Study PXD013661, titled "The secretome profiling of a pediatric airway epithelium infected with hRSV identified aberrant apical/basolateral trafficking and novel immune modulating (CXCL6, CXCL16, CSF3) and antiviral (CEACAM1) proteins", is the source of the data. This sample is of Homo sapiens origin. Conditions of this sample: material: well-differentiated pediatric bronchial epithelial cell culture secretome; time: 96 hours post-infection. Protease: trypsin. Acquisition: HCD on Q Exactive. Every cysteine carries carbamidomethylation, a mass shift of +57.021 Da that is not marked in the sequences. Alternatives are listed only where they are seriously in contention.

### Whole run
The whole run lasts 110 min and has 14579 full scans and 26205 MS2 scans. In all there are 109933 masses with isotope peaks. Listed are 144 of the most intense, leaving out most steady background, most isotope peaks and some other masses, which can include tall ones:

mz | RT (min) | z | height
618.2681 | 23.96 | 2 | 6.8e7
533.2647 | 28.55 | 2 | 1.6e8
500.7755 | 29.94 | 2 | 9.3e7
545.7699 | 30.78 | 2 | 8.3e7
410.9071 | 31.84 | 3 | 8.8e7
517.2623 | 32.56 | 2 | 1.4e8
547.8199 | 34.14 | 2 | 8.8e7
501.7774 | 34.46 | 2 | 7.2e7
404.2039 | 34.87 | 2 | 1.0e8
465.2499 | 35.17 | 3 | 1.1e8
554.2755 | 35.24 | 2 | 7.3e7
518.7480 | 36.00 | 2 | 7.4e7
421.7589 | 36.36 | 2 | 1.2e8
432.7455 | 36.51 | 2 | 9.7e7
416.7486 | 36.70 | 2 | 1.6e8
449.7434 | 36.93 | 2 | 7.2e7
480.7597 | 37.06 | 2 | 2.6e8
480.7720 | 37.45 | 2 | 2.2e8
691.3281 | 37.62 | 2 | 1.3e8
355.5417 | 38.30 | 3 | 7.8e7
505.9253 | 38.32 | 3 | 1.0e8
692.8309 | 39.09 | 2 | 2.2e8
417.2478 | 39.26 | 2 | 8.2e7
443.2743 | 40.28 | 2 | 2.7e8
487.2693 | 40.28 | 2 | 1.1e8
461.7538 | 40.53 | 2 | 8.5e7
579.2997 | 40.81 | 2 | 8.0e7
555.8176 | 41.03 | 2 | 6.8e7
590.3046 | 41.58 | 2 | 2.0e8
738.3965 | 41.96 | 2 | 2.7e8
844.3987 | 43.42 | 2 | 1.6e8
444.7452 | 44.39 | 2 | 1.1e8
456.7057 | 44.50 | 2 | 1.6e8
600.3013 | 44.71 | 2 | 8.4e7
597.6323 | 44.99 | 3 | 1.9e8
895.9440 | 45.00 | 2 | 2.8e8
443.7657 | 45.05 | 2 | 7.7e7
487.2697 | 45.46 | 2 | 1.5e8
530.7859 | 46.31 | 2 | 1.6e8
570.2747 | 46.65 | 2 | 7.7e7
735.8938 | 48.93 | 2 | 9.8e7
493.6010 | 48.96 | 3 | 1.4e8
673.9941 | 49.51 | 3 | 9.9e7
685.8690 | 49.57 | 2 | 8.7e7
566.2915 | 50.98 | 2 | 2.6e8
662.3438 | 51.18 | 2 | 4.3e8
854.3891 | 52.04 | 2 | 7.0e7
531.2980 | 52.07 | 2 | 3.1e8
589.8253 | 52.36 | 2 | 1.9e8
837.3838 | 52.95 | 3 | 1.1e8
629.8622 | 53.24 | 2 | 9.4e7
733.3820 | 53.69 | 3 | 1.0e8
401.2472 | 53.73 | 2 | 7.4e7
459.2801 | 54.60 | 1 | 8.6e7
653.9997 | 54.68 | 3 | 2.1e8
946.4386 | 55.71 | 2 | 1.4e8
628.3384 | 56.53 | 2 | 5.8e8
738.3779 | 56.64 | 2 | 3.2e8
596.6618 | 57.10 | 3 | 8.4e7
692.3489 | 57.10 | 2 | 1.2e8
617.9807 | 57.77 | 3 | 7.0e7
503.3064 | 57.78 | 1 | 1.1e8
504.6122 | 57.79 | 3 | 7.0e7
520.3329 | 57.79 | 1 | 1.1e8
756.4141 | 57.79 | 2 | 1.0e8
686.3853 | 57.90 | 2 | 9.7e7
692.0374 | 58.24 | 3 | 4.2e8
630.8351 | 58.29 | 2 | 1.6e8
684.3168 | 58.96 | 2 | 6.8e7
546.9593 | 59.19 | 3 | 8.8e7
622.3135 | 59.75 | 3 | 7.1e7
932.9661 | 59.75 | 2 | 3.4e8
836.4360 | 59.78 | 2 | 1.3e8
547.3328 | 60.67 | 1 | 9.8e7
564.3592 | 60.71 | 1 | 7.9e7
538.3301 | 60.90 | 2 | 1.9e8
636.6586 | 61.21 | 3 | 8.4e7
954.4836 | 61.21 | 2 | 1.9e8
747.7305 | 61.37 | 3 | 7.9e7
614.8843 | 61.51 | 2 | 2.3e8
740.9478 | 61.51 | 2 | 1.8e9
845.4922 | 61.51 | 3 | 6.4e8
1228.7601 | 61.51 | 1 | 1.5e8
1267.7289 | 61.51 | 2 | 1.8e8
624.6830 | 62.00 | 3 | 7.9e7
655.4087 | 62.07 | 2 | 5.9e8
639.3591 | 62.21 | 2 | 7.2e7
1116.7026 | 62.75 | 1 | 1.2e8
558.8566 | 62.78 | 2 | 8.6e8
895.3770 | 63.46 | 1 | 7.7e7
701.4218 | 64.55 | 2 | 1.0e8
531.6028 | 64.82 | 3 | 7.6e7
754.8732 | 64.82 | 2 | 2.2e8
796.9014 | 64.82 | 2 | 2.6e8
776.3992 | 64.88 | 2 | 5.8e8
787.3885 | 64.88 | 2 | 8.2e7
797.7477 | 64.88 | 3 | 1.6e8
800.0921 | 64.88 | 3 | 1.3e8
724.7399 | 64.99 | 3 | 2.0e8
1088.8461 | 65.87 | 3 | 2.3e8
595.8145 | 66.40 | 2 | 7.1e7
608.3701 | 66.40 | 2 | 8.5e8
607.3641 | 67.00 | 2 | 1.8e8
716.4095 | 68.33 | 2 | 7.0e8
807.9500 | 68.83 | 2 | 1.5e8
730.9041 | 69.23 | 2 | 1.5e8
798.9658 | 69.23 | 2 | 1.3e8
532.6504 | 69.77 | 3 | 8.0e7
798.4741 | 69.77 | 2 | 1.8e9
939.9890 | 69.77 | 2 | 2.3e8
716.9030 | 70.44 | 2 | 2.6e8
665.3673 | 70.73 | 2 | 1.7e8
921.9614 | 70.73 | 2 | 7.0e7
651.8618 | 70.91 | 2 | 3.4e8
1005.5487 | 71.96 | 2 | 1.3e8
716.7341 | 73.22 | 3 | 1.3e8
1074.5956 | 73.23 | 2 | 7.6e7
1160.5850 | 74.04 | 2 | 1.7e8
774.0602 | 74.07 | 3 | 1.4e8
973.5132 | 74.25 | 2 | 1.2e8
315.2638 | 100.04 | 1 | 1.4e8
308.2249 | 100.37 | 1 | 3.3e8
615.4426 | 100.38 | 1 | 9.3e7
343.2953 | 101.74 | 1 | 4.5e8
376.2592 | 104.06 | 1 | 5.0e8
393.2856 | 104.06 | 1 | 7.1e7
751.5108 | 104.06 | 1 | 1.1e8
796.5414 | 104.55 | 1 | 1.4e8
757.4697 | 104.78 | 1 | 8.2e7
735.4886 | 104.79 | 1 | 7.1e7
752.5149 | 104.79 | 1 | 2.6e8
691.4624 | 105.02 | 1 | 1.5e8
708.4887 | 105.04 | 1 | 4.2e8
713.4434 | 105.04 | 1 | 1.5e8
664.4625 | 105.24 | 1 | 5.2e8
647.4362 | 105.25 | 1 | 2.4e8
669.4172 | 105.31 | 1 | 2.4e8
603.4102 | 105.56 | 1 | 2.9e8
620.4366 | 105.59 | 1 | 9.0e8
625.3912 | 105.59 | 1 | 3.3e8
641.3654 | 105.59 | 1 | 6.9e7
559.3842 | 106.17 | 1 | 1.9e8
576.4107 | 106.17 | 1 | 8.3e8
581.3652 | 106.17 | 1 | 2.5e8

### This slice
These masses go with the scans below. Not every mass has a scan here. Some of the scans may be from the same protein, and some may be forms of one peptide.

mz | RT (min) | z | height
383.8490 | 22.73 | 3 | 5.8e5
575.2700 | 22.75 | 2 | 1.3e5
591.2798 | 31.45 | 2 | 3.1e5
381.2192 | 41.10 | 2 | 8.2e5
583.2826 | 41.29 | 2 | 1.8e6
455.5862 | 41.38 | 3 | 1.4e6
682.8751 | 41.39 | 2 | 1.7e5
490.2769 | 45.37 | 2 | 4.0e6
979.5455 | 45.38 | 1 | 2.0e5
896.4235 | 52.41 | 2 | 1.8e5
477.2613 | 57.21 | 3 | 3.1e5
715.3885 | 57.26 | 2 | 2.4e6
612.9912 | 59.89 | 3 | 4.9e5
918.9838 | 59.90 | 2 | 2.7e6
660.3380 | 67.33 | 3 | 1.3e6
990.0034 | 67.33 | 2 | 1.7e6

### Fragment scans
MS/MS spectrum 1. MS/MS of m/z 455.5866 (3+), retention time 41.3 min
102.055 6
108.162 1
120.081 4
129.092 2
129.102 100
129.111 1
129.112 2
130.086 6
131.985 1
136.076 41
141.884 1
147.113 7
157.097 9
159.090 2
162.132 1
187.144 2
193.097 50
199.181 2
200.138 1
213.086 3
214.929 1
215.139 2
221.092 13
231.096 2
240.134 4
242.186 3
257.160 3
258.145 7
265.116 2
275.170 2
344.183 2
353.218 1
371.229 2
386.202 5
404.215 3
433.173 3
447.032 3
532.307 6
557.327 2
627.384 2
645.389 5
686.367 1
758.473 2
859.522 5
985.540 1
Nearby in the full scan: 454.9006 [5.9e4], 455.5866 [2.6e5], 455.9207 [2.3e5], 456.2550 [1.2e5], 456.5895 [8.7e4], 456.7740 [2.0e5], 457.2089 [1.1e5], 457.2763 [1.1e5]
Assignments:
- immonium E, 102.055
- a2, 129.102
- y1-NH3, 130.086
- immonium Y, 136.076
- y1, 147.113
- b2, 157.097
- int(TI-CO), 187.144
- int(GY-CO), 193.097
- int(ET-H2O), 213.086
- int(TI), 215.139
- int(GY), 221.092
- int(ET), 231.096
- int(LK), 242.186
- y2-H2O, 257.160
- y2-NH3, 258.145
- y2, 275.170
- int(ETI), 344.183
- y6-NH3++, 371.229
- y3-H2O, 386.202
- y3, 404.215
- y4, 532.307
- y5-H2O, 627.384
- y5, 645.389
- y6, 758.473
- y7, 859.522
Likeliest peptide: GVGYETILKEQK, 0.99
Source protein: G-protein coupled receptor family C group 5 member C (GPRC5C, Q9NQ84)

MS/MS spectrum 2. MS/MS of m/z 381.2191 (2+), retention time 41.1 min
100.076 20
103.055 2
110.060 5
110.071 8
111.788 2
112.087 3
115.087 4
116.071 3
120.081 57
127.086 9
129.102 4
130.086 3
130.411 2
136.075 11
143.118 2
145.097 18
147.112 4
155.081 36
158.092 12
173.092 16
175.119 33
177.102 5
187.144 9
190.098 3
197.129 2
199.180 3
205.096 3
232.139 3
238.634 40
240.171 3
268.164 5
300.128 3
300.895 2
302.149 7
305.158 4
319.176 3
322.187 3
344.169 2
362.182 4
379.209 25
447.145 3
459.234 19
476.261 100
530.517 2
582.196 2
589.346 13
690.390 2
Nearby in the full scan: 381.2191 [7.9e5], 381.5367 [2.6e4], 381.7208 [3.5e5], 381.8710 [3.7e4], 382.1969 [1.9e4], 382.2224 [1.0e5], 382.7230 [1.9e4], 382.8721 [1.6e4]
Assignments:
- immonium R-NH3, 112.087
- immonium F, 120.081
- a2, 145.097
- b2-H2O, 155.081
- y1-NH3, 158.092
- b2, 173.092
- y1, 175.119
- int(GF-CO), 177.102
- int(GF), 205.096
- y4++, 238.634
- b3-H2O, 268.164
- int(PGF), 302.149
- y2-NH3, 305.158
- y2, 322.187
- y3-NH3, 362.182
- y3, 379.209
- y4-NH3, 459.234
- y4, 476.261
- y5, 589.346
- y6, 690.390
Likeliest peptide: ATLPGFR, 0.99
Source protein: Beta-galactoside alpha-2,6-sialyltransferase 1 (ST6GAL1, P15907)

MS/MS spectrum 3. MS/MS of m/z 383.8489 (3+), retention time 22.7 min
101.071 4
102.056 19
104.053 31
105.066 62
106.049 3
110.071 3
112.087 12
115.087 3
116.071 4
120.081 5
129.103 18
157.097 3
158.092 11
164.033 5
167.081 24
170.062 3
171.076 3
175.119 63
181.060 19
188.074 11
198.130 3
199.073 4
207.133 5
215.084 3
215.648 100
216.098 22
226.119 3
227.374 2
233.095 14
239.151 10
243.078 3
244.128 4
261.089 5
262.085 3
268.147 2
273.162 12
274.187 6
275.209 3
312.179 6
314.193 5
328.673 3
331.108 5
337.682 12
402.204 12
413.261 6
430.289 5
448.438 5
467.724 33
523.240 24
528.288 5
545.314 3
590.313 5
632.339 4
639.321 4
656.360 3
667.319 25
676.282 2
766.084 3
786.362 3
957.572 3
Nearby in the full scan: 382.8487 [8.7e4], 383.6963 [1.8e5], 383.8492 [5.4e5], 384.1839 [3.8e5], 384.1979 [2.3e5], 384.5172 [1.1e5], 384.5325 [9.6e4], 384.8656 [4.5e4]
Assignments:
- immonium Q, 101.071
- immonium E, 102.056
- immonium M, 104.053
- immonium R-NH3, 112.087
- y1-NH3, 158.092
- y1, 175.119
- b2-NH3, 199.073
- y3-NH3++, 207.133
- y3++, 215.648
- b2, 216.098
- int(ME-CO), 233.095
- int(ME-H2O), 243.078
- int(ME), 261.089
- y4++, 273.162
- y2-NH3, 314.193
- y5++, 337.682
- y6++, 402.204
- y3-NH3, 413.261
- y3, 430.289
- y7++, 467.724
- y8-NH3++, 523.240
- y4-NH3, 528.288
- y4, 545.314
Likeliest peptide: SQMEEDVRR, 0.99
Source protein: Laminin subunit beta-3 (LAMB3, Q13751)

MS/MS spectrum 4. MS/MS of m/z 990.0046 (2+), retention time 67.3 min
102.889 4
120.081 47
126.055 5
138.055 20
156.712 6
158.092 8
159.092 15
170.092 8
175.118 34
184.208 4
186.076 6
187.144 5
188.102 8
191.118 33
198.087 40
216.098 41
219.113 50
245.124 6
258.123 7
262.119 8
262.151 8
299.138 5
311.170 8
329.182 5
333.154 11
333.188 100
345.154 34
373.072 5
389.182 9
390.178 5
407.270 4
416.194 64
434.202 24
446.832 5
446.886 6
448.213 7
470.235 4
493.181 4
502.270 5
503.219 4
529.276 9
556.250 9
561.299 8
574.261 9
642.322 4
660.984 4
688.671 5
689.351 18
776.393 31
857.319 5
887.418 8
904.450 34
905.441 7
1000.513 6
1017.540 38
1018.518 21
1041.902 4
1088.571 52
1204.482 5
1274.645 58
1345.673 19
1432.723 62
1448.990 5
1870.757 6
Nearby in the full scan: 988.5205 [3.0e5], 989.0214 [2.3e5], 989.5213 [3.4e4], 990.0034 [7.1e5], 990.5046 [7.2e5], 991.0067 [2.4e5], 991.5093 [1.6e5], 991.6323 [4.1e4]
Assignments:
- immonium F, 120.081
- y1-NH3, 158.092
- immonium W, 159.092
- y1, 175.118
- int(NT-CO), 188.102
- a2, 191.118
- int(NT-H2O), 198.087
- int(NT), 216.098
- b2, 219.113
- y2-NH3, 245.124
- int(AW), 258.123
- int(FN), 262.119
- y2, 262.151
- int(NTI-H2O), 311.170
- int(NTI), 329.182
- b3, 333.154
- y3, 333.188
- int(SAW), 345.154
- b4-H2O, 416.194
- b4, 434.202
- y4, 448.213
- b5-H2O, 529.276
- y5, 561.299
- y7, 689.351
- y8, 776.393
- y9-NH3, 887.418
- y9, 904.450
- y10-NH3, 1000.513
- y10, 1017.540
- y11, 1088.571
- y12, 1274.645
- y13, 1345.673
- y14, 1432.723
Likeliest peptide: AFNTISAWALQSGALDASR, 0.99
Source protein: Metalloreductase STEAP4 (STEAP4, Q687X5)

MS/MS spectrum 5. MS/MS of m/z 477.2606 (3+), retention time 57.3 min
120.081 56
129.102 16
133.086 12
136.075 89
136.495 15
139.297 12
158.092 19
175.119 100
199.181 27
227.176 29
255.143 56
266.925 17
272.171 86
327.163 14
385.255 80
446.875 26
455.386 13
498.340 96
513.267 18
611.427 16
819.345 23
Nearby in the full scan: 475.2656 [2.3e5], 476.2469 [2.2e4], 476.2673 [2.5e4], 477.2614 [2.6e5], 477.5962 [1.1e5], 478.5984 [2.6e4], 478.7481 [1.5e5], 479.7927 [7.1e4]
Assignments:
- immonium Y, 136.075
- y1-NH3, 158.092
- y1, 175.119
- int(II-CO), 199.181
- int(II), 227.176
- y2-NH3, 255.143
- y2, 272.171
- y3, 385.255
- y4, 498.340
- y5, 611.427
- b8, 819.345
Likeliest peptide: VPSEGAYDIILPR, 0.90
Source protein: G-protein coupled receptor family C group 5 member C (GPRC5C, Q9NQ84)

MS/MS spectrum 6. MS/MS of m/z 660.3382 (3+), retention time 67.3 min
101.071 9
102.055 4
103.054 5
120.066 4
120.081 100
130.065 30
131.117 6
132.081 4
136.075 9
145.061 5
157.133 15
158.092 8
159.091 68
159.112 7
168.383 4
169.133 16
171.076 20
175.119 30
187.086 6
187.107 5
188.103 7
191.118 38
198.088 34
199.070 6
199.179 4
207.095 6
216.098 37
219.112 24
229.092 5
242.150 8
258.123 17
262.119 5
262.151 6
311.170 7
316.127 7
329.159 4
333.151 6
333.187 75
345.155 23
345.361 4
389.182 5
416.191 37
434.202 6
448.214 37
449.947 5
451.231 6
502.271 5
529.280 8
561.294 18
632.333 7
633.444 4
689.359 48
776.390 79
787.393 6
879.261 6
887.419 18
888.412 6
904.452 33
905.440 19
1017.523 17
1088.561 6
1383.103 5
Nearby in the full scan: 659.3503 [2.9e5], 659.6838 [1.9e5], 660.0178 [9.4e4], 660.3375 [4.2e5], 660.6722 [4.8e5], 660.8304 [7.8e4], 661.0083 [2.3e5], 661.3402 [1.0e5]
The same neutral mass as scan 4, in a different charge state and at about the same time. Shared peaks include that scan's y3, y4, y5, y7, y8, y9, y10 and y11.
Assignments:
- immonium Q, 101.071
- immonium F, 120.081
- int(SG), 145.061
- y1-NH3, 158.092
- immonium W, 159.091
- y1, 175.119
- a2, 191.118
- y4-NH3++, 216.098
- b2, 219.112
- int(LQ), 242.150
- int(AW), 258.123
- int(FN), 262.119
- y2, 262.151
- b3-NH3, 316.127
- int(AWA), 329.159
- b3, 333.151
- y3, 333.187
- int(SAW), 345.155
- b4-H2O, 416.191
- b4, 434.202
- y4, 448.214
- b5-H2O, 529.280
- y5, 561.294
- y6, 632.333
- y7, 689.359
- y8, 776.390
- y9-NH3, 887.419
- y9, 904.452
- y10, 1017.523
- y11, 1088.561
Likeliest peptide: AFNTISAWALQSGALDASR, 0.99
Source protein: Metalloreductase STEAP4 (STEAP4, Q687X5)

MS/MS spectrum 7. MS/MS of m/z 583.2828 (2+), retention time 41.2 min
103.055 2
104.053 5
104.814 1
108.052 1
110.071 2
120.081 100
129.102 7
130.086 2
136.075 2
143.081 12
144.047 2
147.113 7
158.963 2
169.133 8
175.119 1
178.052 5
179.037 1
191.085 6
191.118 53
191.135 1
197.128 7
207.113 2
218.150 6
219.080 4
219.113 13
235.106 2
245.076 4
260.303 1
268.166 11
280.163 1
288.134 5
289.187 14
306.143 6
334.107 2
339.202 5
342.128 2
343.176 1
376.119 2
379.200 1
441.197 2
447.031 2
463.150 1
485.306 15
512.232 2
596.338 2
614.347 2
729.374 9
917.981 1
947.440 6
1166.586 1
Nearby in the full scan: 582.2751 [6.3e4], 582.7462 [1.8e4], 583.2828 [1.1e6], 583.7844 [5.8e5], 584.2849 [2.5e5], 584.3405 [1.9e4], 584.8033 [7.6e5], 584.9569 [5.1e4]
Assignments:
- immonium M, 104.053
- immonium F, 120.081
- y1-H2O, 129.102
- y1-NH3, 130.086
- int(AA), 143.081
- y1, 147.113
- int(PV-CO), 169.133
- int(SM-CO), 191.085
- a2, 191.118
- int(PV), 197.128
- int(FS-CO), 207.113
- y2, 218.150
- int(SM), 219.080
- b2, 219.113
- int(FS), 235.106
- int(DE), 245.076
- int(PVA), 268.166
- b3-H2O, 288.134
- y3, 289.187
- b3, 306.143
- int(SMD), 334.107
- int(PVAA), 339.202
- int(DEP), 342.128
- int(MDE), 376.119
- int(DEPV), 441.197
- int(SMDE), 463.150
- y5, 485.306
- y6-H2O, 596.338
- y6, 614.347
- y7, 729.374
- y9, 947.440
Likeliest peptide: AFSMDEPVAAK, 0.99
Source protein: G-protein coupled receptor family C group 5 member C (GPRC5C, Q9NQ84)

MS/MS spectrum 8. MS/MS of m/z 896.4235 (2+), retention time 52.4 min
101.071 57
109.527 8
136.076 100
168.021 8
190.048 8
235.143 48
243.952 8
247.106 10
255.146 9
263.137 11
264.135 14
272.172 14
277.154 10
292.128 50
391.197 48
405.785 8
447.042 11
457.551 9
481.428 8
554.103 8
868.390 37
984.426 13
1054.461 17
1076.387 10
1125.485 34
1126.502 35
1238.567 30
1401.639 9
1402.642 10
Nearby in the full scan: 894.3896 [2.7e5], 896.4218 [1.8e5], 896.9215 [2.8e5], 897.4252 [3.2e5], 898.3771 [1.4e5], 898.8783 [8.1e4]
Assignments:
- immonium Q, 101.071
- immonium Y, 136.076
- a2, 235.143
- y2-NH3, 255.146
- b2, 263.137
- int(YQ-CO), 264.135
- y2, 272.172
- int(YL), 277.154
- int(YQ), 292.128
- b3, 391.197
- y7, 868.390
- y9, 1054.461
- y10, 1125.485
- y11, 1238.567
- y12, 1401.639
- y12 M+1, 1402.642
Likeliest peptide: VYQYLAADCTSTFPR, 0.99
Source protein: Laminin subunit beta-3 (LAMB3, Q13751)

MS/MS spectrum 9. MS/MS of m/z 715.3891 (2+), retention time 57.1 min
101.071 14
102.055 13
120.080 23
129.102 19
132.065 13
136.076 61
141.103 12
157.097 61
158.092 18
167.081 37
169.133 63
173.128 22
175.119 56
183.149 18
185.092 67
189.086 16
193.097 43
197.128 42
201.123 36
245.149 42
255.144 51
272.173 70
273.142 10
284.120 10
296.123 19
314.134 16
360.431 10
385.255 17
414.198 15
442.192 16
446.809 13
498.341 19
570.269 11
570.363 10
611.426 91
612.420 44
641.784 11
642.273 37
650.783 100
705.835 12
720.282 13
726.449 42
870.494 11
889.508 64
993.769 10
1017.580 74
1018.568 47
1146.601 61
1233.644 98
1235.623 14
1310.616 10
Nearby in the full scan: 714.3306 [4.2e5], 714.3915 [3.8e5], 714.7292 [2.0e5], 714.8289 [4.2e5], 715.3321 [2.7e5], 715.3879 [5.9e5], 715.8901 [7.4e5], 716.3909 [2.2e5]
The same neutral mass as scan 5, in a different charge state and at about the same time. Shared peaks include that scan's y1, y2, y3, y4 and y5.
Assignments:
- immonium E, 102.055
- immonium Y, 136.076
- int(PS-CO), 157.097
- y1-NH3, 158.092
- int(PS-H2O), 167.081
- a2, 169.133
- y1, 175.119
- int(PS), 185.092
- b2, 197.128
- y2-NH3, 255.144
- y2, 272.173
- int(PSE-H2O), 296.123
- int(PSE), 314.134
- y3, 385.255
- int(PSEGA), 442.192
- y4, 498.341
- y5, 611.426
- y6, 726.449
- y7, 889.508
- y9, 1017.580
- y10, 1146.601
- y11, 1233.644
Likeliest peptide: VPSEGAYDIILPR, 0.99
Source protein: G-protein coupled receptor family C group 5 member C (GPRC5C, Q9NQ84)

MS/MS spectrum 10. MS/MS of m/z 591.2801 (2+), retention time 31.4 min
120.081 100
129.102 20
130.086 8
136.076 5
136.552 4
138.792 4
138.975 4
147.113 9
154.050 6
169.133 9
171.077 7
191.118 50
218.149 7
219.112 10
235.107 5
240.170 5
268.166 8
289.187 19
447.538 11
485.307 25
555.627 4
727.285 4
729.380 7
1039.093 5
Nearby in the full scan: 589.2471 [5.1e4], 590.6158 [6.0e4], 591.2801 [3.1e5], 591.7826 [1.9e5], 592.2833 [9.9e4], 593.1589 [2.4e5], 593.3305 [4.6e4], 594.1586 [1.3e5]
Compared with scan 7, the neutral mass is about 15.99 Da heavier. The peaks in common include scan 7's b2, y1, y2, y3, y5 and y7.
Assignments:
- immonium F, 120.081
- y1-H2O, 129.102
- y1-NH3, 130.086
- y1, 147.113
- a2, 191.118
- y2, 218.149
- b2, 219.112
- int(FS), 235.107
- int(PVA), 268.166
- y3, 289.187
- y5, 485.307
- y7, 729.380
Likeliest peptide: AFSM[+15.9949]DEPVAAK, 0.99
Source protein: G-protein coupled receptor family C group 5 member C (GPRC5C, Q9NQ84)

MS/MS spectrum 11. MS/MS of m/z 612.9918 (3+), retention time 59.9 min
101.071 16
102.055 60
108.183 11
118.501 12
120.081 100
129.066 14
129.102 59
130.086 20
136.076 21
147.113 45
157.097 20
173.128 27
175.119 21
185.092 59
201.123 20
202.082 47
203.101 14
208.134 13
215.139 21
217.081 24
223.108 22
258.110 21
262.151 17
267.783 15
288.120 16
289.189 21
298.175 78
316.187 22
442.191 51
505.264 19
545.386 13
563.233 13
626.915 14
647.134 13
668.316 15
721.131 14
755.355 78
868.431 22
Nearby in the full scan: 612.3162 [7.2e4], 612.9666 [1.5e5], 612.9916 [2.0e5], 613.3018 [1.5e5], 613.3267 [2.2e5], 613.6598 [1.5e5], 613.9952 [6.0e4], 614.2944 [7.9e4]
Assignments:
- immonium E, 102.055
- y1-H2O, 129.102
- y1-NH3, 130.086
- immonium Y, 136.076
- y1, 147.113
- b2-H2O, 185.092
- y2-NH3, 201.123
- b2, 203.101
- int(GAE), 258.110
- int(SEA), 288.120
- y3, 289.189
- b3-H2O, 298.175
- b3, 316.187
- int(PSGAE), 442.191
- y5, 505.264
- y6, 668.316
- y7, 755.355
- y8, 868.431
Likeliest peptide: TTLLPSGAEVLSYSEAAK, 0.90
Source protein: Metalloreductase STEAP4 (STEAP4, Q687X5)

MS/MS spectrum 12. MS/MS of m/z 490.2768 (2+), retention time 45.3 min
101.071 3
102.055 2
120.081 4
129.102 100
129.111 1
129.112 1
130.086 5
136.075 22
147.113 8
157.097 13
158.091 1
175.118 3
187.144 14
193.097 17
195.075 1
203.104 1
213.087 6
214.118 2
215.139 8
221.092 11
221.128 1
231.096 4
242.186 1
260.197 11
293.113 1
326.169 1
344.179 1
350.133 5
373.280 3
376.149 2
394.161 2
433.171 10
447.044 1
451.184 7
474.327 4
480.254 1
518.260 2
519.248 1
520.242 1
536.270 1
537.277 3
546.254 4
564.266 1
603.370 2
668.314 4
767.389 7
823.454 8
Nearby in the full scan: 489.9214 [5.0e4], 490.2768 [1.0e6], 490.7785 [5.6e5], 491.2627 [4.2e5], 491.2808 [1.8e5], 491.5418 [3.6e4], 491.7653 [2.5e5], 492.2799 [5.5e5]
Compared with scan 1, the neutral mass is about 385.20 Da lighter. Recurring here: that scan's b2 and y1. Moved by the same mass: that scan's y5 to 260.197 (y2 here), y6 to 373.280 (y3 here), y7 to 474.327 (y4 here).
Assignments:
- immonium E, 102.055
- a2, 129.102
- y1-NH3, 130.086
- immonium Y, 136.075
- y1, 147.113
- b2, 157.097
- int(TI-CO), 187.144
- int(GY-CO), 193.097
- int(ET-CO), 203.104
- int(ET-H2O), 213.087
- b3, 214.118
- int(TI), 215.139
- int(GY), 221.092
- int(ET), 231.096
- y2-H2O, 242.186
- y2, 260.197
- int(YE), 293.113
- int(ETI-H2O), 326.169
- int(ETI), 344.179
- int(GYE), 350.133
- y3, 373.280
- int(YET-H2O), 376.149
- int(YET), 394.161
- int(GYET), 451.184
- y4, 474.327
- y5, 603.370
- y7, 823.454
Likeliest peptide: GVGYETILK, 0.99
Source protein: G-protein coupled receptor family C group 5 member C (GPRC5C, Q9NQ84)

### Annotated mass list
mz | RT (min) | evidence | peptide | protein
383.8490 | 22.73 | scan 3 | SQMEEDVRR | LAMB3
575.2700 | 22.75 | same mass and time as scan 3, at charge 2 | SQMEEDVRR | LAMB3
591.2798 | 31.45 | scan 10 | AFSM[+15.9949]DEPVAAK | GPRC5C
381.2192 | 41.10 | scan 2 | ATLPGFR | ST6GAL1
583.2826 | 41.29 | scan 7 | AFSMDEPVAAK | GPRC5C
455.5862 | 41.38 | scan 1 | GVGYETILKEQK | GPRC5C
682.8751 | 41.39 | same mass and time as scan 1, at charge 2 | GVGYETILKEQK | GPRC5C
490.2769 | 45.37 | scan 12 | GVGYETILK | GPRC5C
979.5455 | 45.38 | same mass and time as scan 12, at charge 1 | GVGYETILK | GPRC5C
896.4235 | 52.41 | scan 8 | VYQYLAADCTSTFPR | LAMB3
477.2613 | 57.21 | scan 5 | VPSEGAYDIILPR | GPRC5C
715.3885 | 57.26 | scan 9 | VPSEGAYDIILPR | GPRC5C
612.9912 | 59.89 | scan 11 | TTLLPSGAEVLSYSEAAK | STEAP4
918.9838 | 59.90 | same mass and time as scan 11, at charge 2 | TTLLPSGAEVLSYSEAAK | STEAP4
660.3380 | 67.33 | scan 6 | AFNTISAWALQSGALDASR | STEAP4
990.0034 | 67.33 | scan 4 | AFNTISAWALQSGALDASR | STEAP4

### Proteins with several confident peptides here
- Scans 1, 5, 7, 9, 10 and 12: 4 peptides of G-protein coupled receptor family C group 5 member C (GPRC5C, Q9NQ84). These scans cover residues 321-332, 342-352 and 381-393 of its 441 residues.
- Scans 3 and 8: 2 peptides of Laminin subunit beta-3 (LAMB3, Q13751). These scans cover residues 145-159 and 879-887 of its 1172 residues.
- Scans 4, 6 and 11: 2 peptides of Metalloreductase STEAP4 (STEAP4, Q687X5). These scans cover residues 55-72 and 133-151 of its 459 residues.